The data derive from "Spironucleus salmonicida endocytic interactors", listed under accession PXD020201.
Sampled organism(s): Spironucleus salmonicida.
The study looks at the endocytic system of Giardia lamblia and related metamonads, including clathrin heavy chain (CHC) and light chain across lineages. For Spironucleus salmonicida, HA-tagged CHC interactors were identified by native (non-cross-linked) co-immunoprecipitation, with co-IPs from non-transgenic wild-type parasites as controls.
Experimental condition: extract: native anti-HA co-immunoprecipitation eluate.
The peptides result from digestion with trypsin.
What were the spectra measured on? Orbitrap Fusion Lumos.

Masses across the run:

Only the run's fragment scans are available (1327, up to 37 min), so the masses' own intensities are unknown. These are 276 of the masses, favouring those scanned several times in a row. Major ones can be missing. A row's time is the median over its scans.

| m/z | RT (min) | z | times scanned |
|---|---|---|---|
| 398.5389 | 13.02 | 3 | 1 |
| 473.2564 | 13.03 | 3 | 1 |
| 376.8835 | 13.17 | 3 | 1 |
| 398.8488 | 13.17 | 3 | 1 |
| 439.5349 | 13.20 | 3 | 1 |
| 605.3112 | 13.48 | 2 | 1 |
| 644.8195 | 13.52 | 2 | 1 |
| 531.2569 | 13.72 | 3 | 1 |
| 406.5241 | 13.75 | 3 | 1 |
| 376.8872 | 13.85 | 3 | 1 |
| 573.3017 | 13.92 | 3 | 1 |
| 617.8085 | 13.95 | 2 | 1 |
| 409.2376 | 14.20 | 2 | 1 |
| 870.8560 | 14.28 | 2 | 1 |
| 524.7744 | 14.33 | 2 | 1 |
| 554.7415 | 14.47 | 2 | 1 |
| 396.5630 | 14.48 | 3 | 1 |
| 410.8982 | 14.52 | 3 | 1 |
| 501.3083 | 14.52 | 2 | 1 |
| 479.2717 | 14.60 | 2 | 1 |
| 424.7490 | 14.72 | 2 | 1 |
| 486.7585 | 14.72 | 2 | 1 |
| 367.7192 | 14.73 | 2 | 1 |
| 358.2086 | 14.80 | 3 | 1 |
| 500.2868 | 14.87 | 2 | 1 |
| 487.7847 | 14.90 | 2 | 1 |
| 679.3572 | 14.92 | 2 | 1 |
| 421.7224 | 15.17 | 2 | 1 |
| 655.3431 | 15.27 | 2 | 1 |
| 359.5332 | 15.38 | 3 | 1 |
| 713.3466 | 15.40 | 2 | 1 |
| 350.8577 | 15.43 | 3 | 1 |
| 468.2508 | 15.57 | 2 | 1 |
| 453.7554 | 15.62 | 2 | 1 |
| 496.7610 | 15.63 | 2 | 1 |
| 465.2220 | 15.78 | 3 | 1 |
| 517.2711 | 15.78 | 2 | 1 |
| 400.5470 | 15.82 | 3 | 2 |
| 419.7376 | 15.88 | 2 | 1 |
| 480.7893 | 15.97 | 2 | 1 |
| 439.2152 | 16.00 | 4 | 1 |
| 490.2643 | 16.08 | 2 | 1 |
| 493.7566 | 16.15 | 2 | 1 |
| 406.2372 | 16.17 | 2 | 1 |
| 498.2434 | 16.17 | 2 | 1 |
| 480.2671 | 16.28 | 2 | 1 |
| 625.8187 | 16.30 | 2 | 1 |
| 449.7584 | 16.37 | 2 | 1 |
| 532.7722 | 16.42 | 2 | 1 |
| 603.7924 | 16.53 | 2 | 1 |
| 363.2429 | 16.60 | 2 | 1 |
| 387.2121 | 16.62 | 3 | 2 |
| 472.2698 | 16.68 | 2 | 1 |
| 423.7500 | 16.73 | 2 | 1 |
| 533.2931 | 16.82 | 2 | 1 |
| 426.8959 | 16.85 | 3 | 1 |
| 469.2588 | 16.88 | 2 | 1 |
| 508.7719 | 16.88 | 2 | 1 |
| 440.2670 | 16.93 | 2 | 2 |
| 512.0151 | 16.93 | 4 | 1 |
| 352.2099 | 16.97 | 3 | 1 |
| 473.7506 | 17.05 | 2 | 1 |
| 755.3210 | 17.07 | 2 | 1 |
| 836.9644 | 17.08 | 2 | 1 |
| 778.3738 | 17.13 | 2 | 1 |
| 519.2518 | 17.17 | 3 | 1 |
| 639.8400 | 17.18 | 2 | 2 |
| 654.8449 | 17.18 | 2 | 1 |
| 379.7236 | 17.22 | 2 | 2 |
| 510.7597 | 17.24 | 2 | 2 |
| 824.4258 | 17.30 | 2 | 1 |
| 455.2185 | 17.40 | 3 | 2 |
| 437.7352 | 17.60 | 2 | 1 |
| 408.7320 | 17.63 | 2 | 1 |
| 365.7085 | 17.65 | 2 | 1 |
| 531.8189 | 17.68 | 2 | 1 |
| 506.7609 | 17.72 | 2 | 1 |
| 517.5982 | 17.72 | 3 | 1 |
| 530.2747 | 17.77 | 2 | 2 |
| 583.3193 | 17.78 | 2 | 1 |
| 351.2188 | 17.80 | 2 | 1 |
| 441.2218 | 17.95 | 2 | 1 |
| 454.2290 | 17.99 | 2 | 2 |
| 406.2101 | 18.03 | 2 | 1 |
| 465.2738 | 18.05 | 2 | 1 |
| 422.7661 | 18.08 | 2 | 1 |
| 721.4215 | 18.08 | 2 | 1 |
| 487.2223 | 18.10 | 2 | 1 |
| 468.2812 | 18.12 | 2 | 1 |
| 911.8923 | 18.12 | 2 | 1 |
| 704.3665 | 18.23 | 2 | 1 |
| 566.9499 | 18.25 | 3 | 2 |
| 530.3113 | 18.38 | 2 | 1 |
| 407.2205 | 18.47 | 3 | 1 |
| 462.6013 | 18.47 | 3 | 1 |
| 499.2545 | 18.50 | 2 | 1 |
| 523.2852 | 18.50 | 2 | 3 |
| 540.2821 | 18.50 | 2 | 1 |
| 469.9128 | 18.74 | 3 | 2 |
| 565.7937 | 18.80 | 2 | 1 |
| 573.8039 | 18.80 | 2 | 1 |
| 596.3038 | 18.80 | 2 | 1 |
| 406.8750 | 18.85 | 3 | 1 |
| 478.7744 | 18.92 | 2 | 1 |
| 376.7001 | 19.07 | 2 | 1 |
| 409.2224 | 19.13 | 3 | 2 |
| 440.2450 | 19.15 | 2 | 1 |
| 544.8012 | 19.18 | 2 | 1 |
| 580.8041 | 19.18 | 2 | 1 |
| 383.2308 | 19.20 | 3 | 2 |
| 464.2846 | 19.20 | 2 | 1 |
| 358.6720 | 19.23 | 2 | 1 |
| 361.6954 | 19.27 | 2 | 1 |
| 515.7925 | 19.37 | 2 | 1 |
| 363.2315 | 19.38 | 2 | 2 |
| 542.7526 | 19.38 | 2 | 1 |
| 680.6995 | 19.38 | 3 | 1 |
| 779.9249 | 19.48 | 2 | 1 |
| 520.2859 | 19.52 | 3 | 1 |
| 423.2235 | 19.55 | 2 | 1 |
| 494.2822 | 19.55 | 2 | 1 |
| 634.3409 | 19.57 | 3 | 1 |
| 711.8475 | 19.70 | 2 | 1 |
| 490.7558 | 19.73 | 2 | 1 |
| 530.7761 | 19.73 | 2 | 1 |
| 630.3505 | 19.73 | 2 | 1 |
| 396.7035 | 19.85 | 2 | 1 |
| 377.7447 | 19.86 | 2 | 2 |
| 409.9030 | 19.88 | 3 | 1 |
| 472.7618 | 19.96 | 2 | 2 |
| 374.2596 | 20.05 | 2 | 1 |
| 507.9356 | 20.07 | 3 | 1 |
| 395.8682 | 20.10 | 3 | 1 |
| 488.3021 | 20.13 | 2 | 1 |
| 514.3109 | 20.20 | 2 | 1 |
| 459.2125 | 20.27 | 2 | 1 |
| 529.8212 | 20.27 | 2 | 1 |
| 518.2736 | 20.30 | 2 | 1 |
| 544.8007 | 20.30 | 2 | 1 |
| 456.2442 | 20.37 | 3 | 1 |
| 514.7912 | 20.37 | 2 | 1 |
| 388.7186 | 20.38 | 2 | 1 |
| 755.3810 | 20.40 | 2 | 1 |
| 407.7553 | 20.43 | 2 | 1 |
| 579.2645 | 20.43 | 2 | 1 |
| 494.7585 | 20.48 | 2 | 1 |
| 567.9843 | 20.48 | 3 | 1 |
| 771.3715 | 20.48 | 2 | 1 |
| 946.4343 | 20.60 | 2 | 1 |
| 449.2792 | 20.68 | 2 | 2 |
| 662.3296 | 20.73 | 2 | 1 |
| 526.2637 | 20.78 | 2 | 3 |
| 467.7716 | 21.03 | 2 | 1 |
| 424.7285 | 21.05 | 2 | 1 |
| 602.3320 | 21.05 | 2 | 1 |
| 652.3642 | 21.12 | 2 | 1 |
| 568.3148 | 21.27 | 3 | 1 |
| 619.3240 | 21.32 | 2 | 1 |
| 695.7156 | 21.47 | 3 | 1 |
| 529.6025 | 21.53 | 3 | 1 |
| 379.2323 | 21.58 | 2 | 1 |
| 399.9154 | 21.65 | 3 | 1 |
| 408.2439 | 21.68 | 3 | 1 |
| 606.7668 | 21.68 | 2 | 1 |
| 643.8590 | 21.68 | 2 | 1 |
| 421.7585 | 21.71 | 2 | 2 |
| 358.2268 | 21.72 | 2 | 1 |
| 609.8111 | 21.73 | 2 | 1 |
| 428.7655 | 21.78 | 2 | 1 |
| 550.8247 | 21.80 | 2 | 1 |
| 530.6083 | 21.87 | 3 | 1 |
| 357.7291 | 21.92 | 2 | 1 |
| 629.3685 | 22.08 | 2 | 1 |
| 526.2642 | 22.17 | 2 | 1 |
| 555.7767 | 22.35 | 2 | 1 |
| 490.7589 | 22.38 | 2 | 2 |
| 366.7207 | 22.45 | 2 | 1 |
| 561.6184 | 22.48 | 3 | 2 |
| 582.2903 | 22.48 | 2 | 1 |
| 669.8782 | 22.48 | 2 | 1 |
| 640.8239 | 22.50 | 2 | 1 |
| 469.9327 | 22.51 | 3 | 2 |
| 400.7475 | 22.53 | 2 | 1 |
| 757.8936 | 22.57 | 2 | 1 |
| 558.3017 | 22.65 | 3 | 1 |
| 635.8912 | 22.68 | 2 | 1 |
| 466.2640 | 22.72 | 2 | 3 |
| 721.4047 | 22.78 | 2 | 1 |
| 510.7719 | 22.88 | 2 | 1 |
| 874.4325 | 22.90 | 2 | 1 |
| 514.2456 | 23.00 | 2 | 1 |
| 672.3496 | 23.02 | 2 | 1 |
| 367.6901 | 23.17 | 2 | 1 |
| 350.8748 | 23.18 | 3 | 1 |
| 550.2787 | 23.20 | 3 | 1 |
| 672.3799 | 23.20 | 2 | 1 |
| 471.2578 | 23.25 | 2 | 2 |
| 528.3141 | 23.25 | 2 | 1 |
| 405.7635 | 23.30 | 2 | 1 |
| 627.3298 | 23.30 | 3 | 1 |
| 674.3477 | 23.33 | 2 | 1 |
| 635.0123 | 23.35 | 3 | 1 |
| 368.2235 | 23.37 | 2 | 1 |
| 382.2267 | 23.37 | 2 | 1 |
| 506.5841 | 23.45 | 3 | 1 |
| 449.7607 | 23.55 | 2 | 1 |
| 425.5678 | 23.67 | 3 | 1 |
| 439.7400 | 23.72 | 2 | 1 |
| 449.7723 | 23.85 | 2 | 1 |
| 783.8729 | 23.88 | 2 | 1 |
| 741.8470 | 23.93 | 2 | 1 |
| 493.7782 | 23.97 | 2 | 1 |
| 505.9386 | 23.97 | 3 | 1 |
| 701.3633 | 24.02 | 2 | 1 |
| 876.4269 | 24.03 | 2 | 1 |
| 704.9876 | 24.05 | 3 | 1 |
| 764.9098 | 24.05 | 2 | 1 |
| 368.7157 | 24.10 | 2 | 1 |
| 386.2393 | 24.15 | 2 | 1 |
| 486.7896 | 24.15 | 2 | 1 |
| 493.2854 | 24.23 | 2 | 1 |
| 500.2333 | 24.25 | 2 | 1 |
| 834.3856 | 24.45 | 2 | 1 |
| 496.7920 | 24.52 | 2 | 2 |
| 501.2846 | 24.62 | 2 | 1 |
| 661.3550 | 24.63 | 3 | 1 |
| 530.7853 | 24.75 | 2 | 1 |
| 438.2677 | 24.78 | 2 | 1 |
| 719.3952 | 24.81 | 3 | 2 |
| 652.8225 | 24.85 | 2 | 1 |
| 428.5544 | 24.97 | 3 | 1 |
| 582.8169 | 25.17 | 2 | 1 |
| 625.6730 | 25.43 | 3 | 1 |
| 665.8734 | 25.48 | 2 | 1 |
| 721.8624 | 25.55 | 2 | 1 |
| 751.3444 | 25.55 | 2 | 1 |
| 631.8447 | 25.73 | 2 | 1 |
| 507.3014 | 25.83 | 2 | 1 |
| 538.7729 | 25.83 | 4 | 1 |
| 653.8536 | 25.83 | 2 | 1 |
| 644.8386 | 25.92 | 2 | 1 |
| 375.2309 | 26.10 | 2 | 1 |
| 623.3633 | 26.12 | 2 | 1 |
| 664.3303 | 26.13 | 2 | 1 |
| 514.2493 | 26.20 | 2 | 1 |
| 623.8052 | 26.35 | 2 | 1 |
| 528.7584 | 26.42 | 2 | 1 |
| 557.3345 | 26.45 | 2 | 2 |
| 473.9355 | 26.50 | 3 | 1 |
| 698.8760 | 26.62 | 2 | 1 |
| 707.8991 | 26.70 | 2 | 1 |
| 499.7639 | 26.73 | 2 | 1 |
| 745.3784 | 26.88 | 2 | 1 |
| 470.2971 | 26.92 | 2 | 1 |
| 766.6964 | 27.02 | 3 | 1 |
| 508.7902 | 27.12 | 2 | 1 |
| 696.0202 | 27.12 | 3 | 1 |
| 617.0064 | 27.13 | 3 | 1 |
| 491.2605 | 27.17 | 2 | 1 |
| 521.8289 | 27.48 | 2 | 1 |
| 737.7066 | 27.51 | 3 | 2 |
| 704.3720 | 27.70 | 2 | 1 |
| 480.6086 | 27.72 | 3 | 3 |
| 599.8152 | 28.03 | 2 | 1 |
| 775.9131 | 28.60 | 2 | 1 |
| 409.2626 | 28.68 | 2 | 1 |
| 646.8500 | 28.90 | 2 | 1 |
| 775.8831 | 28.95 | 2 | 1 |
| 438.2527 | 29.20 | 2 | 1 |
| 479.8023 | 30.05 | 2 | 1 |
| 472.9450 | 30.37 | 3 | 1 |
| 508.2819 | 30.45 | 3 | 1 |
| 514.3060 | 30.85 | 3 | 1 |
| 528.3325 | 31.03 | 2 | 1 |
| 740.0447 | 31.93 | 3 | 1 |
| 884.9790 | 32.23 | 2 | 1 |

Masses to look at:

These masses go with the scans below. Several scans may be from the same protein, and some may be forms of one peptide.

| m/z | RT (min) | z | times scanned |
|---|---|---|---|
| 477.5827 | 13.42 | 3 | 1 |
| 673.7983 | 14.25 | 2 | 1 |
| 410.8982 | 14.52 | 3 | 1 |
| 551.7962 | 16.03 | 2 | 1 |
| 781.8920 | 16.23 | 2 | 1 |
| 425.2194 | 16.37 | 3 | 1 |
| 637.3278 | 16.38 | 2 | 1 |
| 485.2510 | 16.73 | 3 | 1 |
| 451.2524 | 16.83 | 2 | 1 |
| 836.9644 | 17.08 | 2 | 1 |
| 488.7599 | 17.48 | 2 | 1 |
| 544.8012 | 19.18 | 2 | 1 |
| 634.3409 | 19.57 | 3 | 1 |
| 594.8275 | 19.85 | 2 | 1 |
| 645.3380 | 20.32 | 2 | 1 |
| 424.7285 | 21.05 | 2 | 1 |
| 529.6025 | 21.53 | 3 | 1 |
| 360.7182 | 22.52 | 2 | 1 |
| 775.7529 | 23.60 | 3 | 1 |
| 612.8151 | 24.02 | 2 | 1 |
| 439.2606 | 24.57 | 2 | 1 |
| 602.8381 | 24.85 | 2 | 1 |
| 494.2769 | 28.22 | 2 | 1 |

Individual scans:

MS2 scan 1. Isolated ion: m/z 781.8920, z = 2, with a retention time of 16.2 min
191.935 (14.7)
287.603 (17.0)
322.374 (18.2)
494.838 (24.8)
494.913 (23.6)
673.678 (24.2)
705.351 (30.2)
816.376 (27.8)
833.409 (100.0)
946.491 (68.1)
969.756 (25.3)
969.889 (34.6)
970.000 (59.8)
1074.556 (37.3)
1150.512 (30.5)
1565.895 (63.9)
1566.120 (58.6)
Best hit: NSSSLQIQSSQQQK 0.90
From: Uncharacterized protein (SS50377_18900, V6LAS8)
Fragment assignments: 705.351 is y(6) | 833.409 is y(7) | 946.491 is y(8) | 1074.556 is y(9) | 816.376 is y(7)-17

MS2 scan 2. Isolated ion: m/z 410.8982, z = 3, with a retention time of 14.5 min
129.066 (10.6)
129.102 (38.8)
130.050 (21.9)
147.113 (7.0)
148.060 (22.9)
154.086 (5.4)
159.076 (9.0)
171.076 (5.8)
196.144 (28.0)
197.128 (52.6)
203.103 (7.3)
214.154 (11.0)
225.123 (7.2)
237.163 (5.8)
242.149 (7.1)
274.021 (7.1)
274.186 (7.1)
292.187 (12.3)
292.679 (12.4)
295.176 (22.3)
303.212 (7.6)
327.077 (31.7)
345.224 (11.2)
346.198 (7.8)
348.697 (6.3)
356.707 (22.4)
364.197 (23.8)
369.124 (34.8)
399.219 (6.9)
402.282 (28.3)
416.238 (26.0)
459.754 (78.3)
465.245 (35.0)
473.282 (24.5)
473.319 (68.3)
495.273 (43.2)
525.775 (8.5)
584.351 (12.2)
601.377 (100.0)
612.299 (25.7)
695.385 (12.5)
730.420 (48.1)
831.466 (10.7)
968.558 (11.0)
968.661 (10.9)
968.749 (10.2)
Best hit: QLASTEQAVRK 0.99
From: Uncharacterized protein (SS50377_13300, V6LPW7)
Fragment assignments: 147.113 is y(1) | 303.212 is y(2) | 402.282 is y(3) | 473.319 is y(4) | 237.163 is y(4)^2 | 601.377 is y(5) | 730.420 is y(6) | 831.466 is y(7) | 416.238 is y(7)^2 | 459.754 is y(8)^2 | 495.273 is y(9)^2 | 242.149 is b(2) | 129.102 is y(1)-18 | 584.351 is y(5)-17 | 292.679 is y(5)-17^2 | 356.707 is y(6)-18^2 | 225.123 is b(2)-17 | 295.176 is b(3)-18 | 612.299 is b(6)-18 | 214.154 is a(2) | 159.076 is internal-AS

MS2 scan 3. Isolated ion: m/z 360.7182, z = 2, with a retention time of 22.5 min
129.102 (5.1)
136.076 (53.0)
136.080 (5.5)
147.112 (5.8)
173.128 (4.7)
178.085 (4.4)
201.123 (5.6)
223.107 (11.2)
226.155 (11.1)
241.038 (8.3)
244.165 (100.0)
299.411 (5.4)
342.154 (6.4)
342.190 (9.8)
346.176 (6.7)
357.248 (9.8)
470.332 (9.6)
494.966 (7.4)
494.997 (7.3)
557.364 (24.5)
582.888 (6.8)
Best hit: no peptide assigned

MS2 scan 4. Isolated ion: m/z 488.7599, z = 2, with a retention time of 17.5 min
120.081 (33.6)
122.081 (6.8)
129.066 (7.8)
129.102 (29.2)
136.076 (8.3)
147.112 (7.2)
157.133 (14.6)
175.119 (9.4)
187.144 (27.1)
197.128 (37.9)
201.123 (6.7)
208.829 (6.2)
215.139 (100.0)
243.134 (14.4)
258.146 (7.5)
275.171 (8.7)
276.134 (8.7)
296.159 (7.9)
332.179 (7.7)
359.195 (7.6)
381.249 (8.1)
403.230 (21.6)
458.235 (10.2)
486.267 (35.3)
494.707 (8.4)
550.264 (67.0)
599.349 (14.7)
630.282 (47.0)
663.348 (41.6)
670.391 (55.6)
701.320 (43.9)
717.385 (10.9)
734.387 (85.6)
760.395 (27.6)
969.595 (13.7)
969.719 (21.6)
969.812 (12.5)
Best hit: EIAIM[Oxidation]GAQK 0.99
From: Ornithine cyclodeaminase (SS50377_16486, V6LJ87)
Fragment assignments: 147.112 is y(1) | 275.171 is y(2) | 403.230 is y(4) | 550.264 is y(5) | 663.348 is y(6) | 332.179 is y(6)^2 | 734.387 is y(7) | 243.134 is b(2) | 129.102 is y(1)-18 | 258.146 is y(2)-17 | 486.267 is y(5)-64 | 599.349 is y(6)-64 | 670.391 is y(7)-64 | 296.159 is b(3)-18 | 215.139 is a(2) | 129.066 is internal-GA

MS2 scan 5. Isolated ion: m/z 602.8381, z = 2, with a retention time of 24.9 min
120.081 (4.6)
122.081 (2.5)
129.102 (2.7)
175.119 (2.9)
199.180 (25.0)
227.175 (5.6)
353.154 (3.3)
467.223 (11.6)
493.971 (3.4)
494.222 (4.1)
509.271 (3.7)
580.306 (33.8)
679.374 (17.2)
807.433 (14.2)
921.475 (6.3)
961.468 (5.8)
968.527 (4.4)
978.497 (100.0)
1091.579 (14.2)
Best hit: LLGNQVLYER 0.99
From: Uncharacterized protein (SS50377_18900, V6LAS8)
Fragment assignments: 175.119 is y(1) | 467.223 is y(3) | 580.306 is y(4) | 679.374 is y(5) | 807.433 is y(6) | 921.475 is y(7) | 978.497 is y(8) | 1091.579 is y(9) | 227.175 is b(2) | 961.468 is y(8)-17 | 509.271 is b(5)-17 | 199.180 is a(2)

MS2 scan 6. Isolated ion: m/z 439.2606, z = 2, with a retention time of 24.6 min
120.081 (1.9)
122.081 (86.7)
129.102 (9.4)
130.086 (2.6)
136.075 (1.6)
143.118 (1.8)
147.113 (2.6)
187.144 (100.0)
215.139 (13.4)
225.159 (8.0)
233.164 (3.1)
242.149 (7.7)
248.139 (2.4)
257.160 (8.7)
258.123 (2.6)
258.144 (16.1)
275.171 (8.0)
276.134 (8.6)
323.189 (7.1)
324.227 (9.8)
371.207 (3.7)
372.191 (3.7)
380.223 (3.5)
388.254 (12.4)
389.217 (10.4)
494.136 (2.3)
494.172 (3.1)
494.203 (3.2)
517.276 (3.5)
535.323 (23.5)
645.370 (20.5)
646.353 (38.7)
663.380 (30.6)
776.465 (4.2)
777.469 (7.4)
Best hit: TLQFLQK 0.99
From: Uncharacterized protein (SS50377_13300, V6LPW7)
Fragment assignments: 147.113 is y(1) | 275.171 is y(2) | 388.254 is y(3) | 535.323 is y(4) | 663.380 is y(5) | 776.465 is y(6) | 215.139 is b(2) | 129.102 is y(1)-18 | 130.086 is y(1)-17 | 257.160 is y(2)-18 | 258.144 is y(2)-17 | 646.353 is y(5)-17 | 380.223 is y(6)-17^2 | 187.144 is a(2) | 242.149 is internal-LQ | 248.139 is internal-QF-28 | 276.134 is internal-QF | 389.217 is internal-LQF | 517.276 is internal-QFLQ | 120.081 is imm. F

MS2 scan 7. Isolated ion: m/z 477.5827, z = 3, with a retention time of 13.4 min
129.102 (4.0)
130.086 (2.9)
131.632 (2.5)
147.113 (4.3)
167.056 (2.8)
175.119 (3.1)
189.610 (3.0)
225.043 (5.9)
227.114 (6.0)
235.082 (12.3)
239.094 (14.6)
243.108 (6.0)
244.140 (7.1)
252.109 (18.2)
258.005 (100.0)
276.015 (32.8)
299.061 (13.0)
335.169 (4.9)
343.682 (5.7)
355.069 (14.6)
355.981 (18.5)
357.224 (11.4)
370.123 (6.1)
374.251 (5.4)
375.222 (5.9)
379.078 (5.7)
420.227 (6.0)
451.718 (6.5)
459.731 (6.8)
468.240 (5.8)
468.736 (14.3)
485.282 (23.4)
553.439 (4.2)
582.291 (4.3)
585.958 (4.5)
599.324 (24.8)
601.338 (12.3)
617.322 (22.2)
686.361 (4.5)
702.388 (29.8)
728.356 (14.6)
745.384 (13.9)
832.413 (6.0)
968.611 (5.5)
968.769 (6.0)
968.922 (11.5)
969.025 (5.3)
Best hit: SRIQNSQNQVEK 0.99
From: Uncharacterized protein (SS50377_12184, V6M3C8)
Fragment assignments: 147.113 is y(1) | 375.222 is y(3) | 617.322 is y(5) | 745.384 is y(6) | 832.413 is y(7) | 244.140 is b(2) | 357.224 is b(3) | 485.282 is b(4) | 599.324 is b(5) | 686.361 is b(6) | 343.682 is b(6)^2 | 129.102 is y(1)-18 | 130.086 is y(1)-17 | 728.356 is y(6)-17 | 227.114 is b(2)-17 | 582.291 is b(5)-17 | 335.169 is b(6)-17^2

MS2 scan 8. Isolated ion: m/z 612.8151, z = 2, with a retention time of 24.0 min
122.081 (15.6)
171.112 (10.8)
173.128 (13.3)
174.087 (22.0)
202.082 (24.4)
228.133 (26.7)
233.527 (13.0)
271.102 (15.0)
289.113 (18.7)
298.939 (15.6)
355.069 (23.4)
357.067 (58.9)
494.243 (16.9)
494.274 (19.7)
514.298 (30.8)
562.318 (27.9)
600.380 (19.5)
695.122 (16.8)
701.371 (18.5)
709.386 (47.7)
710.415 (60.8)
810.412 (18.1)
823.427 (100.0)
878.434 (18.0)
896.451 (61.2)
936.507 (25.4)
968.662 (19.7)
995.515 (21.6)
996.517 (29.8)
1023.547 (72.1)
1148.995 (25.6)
Best hit: NSSLNFSQLSK 0.99
From: Uncharacterized protein (SS50377_13847, V6LRD5)
Fragment assignments: 562.318 is y(5) | 709.386 is y(6) | 823.427 is y(7) | 936.507 is y(8) | 1023.547 is y(9) | 202.082 is b(2) | 289.113 is b(3) | 271.102 is b(3)-18 | 174.087 is a(2)

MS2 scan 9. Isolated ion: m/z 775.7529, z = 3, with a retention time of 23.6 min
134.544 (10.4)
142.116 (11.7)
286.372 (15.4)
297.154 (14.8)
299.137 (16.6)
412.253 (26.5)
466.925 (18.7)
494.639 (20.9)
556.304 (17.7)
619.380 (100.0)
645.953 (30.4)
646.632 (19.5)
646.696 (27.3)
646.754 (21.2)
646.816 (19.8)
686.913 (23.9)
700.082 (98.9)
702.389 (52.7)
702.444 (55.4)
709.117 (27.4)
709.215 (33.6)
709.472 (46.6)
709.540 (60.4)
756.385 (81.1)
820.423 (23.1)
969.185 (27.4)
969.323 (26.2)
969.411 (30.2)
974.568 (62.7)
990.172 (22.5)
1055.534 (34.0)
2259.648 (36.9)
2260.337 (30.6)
Best hit: KVPEPLPAAAPAQEAVAESGPPAK 0.60 / something unlisted 0.40
From: Uncharacterized protein (SS50377_15998, V6LI30), if the peptide is right
Fragment assignments: 412.253 is y(4) | 556.304 is y(6) | 756.385 is y(8) | 1055.534 is y(11) | 974.568 is b(10)

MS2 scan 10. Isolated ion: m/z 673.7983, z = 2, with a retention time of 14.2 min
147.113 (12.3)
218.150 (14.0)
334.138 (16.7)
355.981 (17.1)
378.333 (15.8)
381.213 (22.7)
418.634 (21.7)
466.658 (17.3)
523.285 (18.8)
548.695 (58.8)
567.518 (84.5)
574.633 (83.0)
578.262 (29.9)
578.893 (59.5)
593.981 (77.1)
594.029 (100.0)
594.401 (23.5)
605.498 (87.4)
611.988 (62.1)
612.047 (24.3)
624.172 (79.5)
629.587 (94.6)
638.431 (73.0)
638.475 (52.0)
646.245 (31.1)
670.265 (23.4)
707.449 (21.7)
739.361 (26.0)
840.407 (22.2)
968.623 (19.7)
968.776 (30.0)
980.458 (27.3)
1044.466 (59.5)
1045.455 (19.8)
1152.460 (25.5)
Best hit: SSQGM[Oxidation]TSEAAYAK 0.90
From: asparaginase (SS50377_11026, V6LVX1)
Fragment assignments: 147.113 is y(1) | 218.150 is y(2) | 381.213 is y(3) | 523.285 is y(5) | 739.361 is y(7) | 840.407 is y(8) | 1044.466 is y(10)

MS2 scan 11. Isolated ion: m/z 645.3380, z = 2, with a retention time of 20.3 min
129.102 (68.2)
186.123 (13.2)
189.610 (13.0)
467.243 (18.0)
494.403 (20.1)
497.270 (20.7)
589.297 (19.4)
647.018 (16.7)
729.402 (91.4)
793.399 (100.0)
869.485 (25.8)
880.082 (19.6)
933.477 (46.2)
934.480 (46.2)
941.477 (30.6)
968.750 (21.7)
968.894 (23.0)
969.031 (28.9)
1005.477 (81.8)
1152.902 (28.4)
Best hit: VGKPDPLFM[Oxidation]NR 0.60 / something unlisted 0.40
From: Uncharacterized protein (SS50377_18900, V6LAS8), if the peptide is right
Fragment assignments: 793.399 is y(6) | 1005.477 is y(8) | 497.270 is b(5) | 729.402 is y(6)-64 | 129.102 is a(2)

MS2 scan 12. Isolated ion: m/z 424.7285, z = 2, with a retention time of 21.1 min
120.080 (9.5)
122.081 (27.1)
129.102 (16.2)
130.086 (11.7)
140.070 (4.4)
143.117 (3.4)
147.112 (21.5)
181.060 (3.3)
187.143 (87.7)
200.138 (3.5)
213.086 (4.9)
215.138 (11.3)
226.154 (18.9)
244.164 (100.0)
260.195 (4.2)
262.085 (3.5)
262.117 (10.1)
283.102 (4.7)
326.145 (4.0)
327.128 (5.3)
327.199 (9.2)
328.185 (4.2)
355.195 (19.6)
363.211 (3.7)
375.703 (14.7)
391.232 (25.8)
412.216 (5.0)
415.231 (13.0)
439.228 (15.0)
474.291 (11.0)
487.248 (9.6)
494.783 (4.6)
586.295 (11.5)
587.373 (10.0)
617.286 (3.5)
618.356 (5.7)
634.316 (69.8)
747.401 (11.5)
Best hit: TLFNEPK 0.99
From: Uncharacterized protein (SS50377_18349, V6LC45)
Fragment assignments: 147.112 is y(1) | 244.164 is y(2) | 487.248 is y(4) | 634.316 is y(5) | 747.401 is y(6) | 215.138 is b(2) | 129.102 is y(1)-18 | 130.086 is y(1)-17 | 226.154 is y(2)-18 | 355.195 is y(3)-18 | 617.286 is y(5)-17 | 187.143 is a(2) | 262.117 is internal-FN | 120.080 is imm. F

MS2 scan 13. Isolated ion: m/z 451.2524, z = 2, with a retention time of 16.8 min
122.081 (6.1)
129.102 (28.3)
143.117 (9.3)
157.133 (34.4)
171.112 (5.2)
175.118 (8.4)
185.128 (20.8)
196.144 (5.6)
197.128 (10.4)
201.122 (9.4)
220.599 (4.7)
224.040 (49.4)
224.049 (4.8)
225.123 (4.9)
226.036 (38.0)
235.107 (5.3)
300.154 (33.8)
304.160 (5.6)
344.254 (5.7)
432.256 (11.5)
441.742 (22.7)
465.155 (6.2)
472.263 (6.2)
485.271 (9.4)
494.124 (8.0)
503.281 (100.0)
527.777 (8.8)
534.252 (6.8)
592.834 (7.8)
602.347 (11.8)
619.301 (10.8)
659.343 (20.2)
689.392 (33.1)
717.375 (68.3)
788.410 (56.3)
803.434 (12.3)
Best hit: LADVPSTAK 0.99
From: Uncharacterized protein (SS50377_15844, V6LU37)
Fragment assignments: 503.281 is y(5) | 602.347 is y(6) | 717.375 is y(7) | 788.410 is y(8) | 185.128 is b(2) | 300.154 is b(3) | 129.102 is y(1)-18 | 201.122 is y(2)-17 | 485.271 is y(5)-18 | 157.133 is a(2) | 197.128 is internal-VP

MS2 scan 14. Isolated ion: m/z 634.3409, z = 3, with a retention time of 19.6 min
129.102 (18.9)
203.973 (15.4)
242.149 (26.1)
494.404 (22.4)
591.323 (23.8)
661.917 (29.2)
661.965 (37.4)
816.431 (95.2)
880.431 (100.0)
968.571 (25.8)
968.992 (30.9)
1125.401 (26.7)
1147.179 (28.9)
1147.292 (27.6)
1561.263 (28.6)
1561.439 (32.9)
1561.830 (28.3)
Best hit: IQQLKPANQPQYGIM[Oxidation]R 0.60 / something unlisted 0.40
From: Uncharacterized protein (SS50377_13334, V6M073), if the peptide is right
Fragment assignments: 880.431 is y(7) | 242.149 is b(2) | 591.323 is y(5)-64 | 816.431 is y(7)-64 | 1561.830 is b(14)-18

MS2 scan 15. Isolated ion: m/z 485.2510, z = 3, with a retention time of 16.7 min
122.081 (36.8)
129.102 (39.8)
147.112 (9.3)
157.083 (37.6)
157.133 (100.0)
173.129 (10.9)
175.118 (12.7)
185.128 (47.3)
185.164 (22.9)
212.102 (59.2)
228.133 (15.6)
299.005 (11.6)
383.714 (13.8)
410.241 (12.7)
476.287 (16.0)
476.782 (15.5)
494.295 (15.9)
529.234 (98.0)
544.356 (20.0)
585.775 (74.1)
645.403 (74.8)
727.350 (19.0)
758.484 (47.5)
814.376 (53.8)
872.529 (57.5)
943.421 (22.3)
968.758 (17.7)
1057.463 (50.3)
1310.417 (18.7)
Best hit: ALVINESSHANNGK 0.99
From: Uncharacterized protein (SS50377_16638, V6LIP9)
Fragment assignments: 147.112 is y(1) | 727.350 is y(7) | 814.376 is y(8) | 943.421 is y(9) | 1057.463 is y(10) | 529.234 is y(10)^2 | 585.775 is y(11)^2 | 185.128 is b(2) | 129.102 is y(1)-18 | 494.295 is b(5)-17 | 157.133 is a(2) | 228.133 is internal-IN
Looks chimeric with: PNLTLQKR, charge 2, m/z 485.30; its peaks: 175.118 is y(1) | 212.102 is b(2) | 544.356 is y(4) | 645.403 is y(5) | 758.484 is y(6) | 872.529 is y(7)

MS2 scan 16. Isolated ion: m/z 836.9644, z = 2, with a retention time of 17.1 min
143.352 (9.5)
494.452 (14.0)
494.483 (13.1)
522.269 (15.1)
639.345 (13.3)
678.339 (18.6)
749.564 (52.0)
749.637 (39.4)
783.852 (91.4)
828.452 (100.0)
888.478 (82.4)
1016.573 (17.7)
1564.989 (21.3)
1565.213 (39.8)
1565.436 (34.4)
Best hit: QTISQVKPISTQQSK 0.60 / something unlisted 0.40
From: Uncharacterized protein (SS50377_18349, V6LC45), if the peptide is right
Fragment assignments: 678.339 is y(6) | 888.478 is y(8) | 1016.573 is y(9) | 639.345 is b(6)-18 | 828.452 is parent-17^2

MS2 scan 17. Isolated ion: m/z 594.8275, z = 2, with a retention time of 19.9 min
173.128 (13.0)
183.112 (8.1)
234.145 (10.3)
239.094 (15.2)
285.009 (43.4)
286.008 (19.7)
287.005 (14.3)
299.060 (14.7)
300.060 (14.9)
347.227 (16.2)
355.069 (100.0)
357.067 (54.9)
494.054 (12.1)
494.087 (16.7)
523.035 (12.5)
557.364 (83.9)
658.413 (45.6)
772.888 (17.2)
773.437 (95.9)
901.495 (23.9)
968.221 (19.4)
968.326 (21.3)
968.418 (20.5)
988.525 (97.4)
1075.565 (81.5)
Best hit: ISSQDTPIISK 0.99
From: Uncharacterized protein (SS50377_13334, V6M073)
Fragment assignments: 234.145 is y(2) | 347.227 is y(3) | 557.364 is y(5) | 658.413 is y(6) | 773.437 is y(7) | 901.495 is y(8) | 988.525 is y(9) | 1075.565 is y(10) | 183.112 is b(2)-18 | 173.128 is a(2)

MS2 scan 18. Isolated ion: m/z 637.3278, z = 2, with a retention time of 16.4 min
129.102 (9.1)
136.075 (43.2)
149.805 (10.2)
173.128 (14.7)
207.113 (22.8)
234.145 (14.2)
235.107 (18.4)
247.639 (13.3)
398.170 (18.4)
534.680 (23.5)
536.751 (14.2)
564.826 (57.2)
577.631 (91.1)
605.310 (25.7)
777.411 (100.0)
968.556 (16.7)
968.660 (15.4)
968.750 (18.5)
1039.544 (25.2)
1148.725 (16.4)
Best hit: YAYVSGSDKVGK 0.90
From: Ribosomal protein L17 (SS50377_12843, V6M1P8)
Fragment assignments: 777.411 is y(8) | 1039.544 is y(10) | 235.107 is b(2) | 398.170 is b(3) | 129.102 is y(1)-18 | 207.113 is a(2) | 136.075 is imm. Y

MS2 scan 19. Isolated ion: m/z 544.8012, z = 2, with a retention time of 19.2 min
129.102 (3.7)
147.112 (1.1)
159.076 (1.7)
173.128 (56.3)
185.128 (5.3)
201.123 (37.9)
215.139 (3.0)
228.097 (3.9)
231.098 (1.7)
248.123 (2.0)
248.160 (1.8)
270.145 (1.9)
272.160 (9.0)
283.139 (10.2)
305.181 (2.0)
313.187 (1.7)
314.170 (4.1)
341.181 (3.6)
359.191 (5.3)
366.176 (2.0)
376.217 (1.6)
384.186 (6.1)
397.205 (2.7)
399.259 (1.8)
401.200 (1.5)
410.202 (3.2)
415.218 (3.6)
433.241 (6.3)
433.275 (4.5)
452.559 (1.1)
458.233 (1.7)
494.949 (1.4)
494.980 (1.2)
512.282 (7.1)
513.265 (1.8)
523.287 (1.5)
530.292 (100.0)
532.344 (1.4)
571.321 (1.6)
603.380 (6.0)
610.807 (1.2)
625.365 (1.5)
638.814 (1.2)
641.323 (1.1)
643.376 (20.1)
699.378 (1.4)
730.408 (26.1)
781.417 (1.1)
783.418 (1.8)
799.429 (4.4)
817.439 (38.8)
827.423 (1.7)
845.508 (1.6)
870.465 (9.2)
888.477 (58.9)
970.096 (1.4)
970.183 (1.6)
Best hit: TVAGETPGKTK 0.60 / something unlisted 0.40
Fragment assignments: 147.112 is y(1) | 248.160 is y(2) | 433.275 is y(4) | 817.439 is y(8) | 888.477 is y(9) | 201.123 is b(2) | 272.160 is b(3) | 129.102 is y(1)-18 | 799.429 is y(8)-18 | 870.465 is y(9)-18 | 173.128 is a(2) | 231.098 is internal-ET

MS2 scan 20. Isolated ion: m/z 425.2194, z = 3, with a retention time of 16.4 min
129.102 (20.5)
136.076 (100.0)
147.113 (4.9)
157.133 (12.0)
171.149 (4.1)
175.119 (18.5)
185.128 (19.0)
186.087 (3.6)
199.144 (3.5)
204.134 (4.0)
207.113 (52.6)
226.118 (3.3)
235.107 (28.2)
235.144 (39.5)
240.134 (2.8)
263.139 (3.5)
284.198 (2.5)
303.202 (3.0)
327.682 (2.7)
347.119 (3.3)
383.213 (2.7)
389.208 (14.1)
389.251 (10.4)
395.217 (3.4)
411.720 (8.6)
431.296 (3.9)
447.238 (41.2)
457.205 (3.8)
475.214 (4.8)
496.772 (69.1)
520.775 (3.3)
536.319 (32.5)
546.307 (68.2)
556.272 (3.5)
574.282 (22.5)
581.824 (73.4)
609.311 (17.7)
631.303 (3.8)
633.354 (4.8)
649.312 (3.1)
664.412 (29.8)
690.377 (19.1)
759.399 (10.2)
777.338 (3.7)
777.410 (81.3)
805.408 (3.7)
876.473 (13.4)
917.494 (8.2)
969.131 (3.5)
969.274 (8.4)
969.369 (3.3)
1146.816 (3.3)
Best hit: YAYVSGSDKVGK 0.99
From: Ribosomal protein L17 (SS50377_12843, V6M1P8)
Fragment assignments: 147.113 is y(1) | 204.134 is y(2) | 303.202 is y(3) | 431.296 is y(4) | 633.354 is y(6) | 690.377 is y(7) | 777.410 is y(8) | 389.208 is y(8)^2 | 876.473 is y(9) | 235.107 is b(2) | 129.102 is y(1)-18 | 759.399 is y(8)-18 | 207.113 is a(2) | 347.119 is internal-SGSD | 136.076 is imm. Y

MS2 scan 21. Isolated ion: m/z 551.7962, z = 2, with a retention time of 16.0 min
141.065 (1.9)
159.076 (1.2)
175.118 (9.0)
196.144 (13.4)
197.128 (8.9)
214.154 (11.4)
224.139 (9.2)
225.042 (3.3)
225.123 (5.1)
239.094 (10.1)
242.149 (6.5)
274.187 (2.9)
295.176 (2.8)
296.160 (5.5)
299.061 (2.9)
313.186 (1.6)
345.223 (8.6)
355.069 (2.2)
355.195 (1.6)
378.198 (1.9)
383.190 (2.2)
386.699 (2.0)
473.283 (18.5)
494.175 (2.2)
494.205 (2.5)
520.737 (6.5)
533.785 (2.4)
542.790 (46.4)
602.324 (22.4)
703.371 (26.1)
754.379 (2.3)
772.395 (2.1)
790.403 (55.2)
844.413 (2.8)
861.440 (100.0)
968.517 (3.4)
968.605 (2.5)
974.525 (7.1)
Relative to scan 2, this peptide measures about 128.09 Da lighter. Shared peaks include that scan's b(2). Moved by the same mass: that scan's y(2) to 175.118 (y(1) here), y(3) to 274.187 (y(2) here), y(4) to 345.223 (y(3) here), y(5) to 473.283 (y(4) here), y(6) to 602.324 (y(5) here).
Best hit: QLASTEQAVR 0.99
From: Uncharacterized protein (SS50377_13300, V6LPW7)
Fragment assignments: 175.118 is y(1) | 274.187 is y(2) | 345.223 is y(3) | 473.283 is y(4) | 602.324 is y(5) | 703.371 is y(6) | 790.403 is y(7) | 861.440 is y(8) | 974.525 is y(9) | 242.149 is b(2) | 313.186 is b(3) | 772.395 is y(7)-18 | 386.699 is y(7)-18^2 | 844.413 is y(8)-17 | 224.139 is b(2)-18 | 225.123 is b(2)-17 | 295.176 is b(3)-18 | 296.160 is b(3)-17 | 383.190 is b(4)-17 | 214.154 is a(2) | 542.790 is parent-18^2 | 141.065 is internal-AS-18 | 159.076 is internal-AS

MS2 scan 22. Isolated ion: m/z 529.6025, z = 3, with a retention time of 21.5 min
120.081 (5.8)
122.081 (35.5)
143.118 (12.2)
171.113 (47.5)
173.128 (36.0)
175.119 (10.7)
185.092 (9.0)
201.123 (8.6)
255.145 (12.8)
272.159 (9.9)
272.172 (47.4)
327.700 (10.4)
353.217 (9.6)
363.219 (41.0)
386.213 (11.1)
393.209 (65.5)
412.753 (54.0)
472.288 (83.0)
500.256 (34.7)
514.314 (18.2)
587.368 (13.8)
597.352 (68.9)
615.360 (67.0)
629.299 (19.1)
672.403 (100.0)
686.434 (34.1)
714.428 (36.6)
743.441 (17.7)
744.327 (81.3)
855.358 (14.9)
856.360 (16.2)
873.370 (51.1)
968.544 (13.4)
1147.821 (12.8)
Best hit: RPIFTVEDENNPR 0.99
From: Uncharacterized protein (SS50377_16638, V6LIP9)
Fragment assignments: 175.119 is y(1) | 272.172 is y(2) | 386.213 is y(3) | 500.256 is y(4) | 629.299 is y(5) | 744.327 is y(6) | 873.370 is y(7) | 514.314 is b(4) | 615.360 is b(5) | 714.428 is b(6) | 255.145 is y(2)-17 | 855.358 is y(7)-18 | 597.352 is b(5)-18 | 587.368 is a(5) | 686.434 is a(6) | 173.128 is internal-TV-28 | 201.123 is internal-TV | 120.081 is imm. F | 856.360 is y(7)-18+i

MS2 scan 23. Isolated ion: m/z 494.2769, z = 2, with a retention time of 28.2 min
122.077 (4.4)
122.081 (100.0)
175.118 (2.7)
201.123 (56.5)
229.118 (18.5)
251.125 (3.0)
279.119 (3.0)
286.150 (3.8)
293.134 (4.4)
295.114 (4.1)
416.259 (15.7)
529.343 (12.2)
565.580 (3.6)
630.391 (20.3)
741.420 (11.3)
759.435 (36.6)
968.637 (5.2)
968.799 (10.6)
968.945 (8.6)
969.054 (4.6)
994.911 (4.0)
Best hit: DLETLLQR 0.99
From: Uncharacterized protein (SS50377_13300, V6LPW7)
Fragment assignments: 175.118 is y(1) | 416.259 is y(3) | 529.343 is y(4) | 630.391 is y(5) | 759.435 is y(6) | 229.118 is b(2) | 286.150 is y(2)-17 | 741.420 is y(6)-18 | 201.123 is a(2)

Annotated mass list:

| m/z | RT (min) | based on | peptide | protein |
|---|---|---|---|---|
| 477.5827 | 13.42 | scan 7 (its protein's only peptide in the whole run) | SRIQNSQNQVEK | Uncharacterized protein (V6M3C8) (rests on one peptide) |
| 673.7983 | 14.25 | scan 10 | SSQGM[Oxidation]TSEAAYAK | asparaginase (V6LVX1) |
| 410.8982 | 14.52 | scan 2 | QLASTEQAVRK | Uncharacterized protein (V6LPW7) |
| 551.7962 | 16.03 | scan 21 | QLASTEQAVR | Uncharacterized protein (V6LPW7) |
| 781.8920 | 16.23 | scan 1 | NSSSLQIQSSQQQK | Uncharacterized protein (V6LAS8) |
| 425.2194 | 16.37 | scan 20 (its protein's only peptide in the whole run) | YAYVSGSDKVGK | Ribosomal protein L17 (V6M1P8) (rests on one peptide) |
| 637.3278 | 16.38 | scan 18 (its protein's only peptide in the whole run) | YAYVSGSDKVGK | Ribosomal protein L17 (V6M1P8) (rests on one peptide) |
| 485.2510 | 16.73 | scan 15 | ALVINESSHANNGK | Uncharacterized protein (V6LIP9) |
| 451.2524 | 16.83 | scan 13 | LADVPSTAK | Uncharacterized protein (V6LU37) |
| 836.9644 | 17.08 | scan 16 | QTISQVKPISTQQSK (uncertain) | Uncharacterized protein (V6LC45), if the peptide is right |
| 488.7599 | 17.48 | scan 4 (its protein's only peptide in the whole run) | EIAIM[Oxidation]GAQK | Ornithine cyclodeaminase (V6LJ87) (rests on one peptide) |
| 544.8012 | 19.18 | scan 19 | TVAGETPGKTK (uncertain) | - |
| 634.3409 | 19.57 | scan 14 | IQQLKPANQPQYGIM[Oxidation]R (uncertain) | Uncharacterized protein (V6M073), if the peptide is right |
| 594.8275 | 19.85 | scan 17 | ISSQDTPIISK | Uncharacterized protein (V6M073) |
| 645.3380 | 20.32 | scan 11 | VGKPDPLFM[Oxidation]NR (uncertain) | Uncharacterized protein (V6LAS8), if the peptide is right |
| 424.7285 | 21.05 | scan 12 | TLFNEPK | Uncharacterized protein (V6LC45) |
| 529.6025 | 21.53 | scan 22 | RPIFTVEDENNPR | Uncharacterized protein (V6LIP9) |
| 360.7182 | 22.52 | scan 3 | unknown | - |
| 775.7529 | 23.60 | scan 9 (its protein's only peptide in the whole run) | KVPEPLPAAAPAQEAVAESGPPAK (uncertain) | Uncharacterized protein (V6LI30), if the peptide is right (rests on one peptide) |
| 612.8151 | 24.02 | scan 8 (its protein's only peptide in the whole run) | NSSLNFSQLSK | Uncharacterized protein (V6LRD5) (rests on one peptide) |
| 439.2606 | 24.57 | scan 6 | TLQFLQK | Uncharacterized protein (V6LPW7) |
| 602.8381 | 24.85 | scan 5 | LLGNQVLYER | Uncharacterized protein (V6LAS8) |
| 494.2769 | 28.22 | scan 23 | DLETLLQR | Uncharacterized protein (V6LPW7) |

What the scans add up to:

- Scans 1 and 5: 2 peptides of Uncharacterized protein (SS50377_18900, V6LAS8). These scans cover residues 104-117 and 197-206 of its 262 residues. Scan 11 may belong here too.
- Scans 2, 6, 21 and 23: 4 peptides of Uncharacterized protein (SS50377_13300, V6LPW7). These scans cover residues 10-16, 93-103 and 150-157 of its 291 residues.
- Scans 15 and 22: 2 peptides of Uncharacterized protein (SS50377_16638, V6LIP9). These scans cover residues 62-75 and 122-134 of its 248 residues.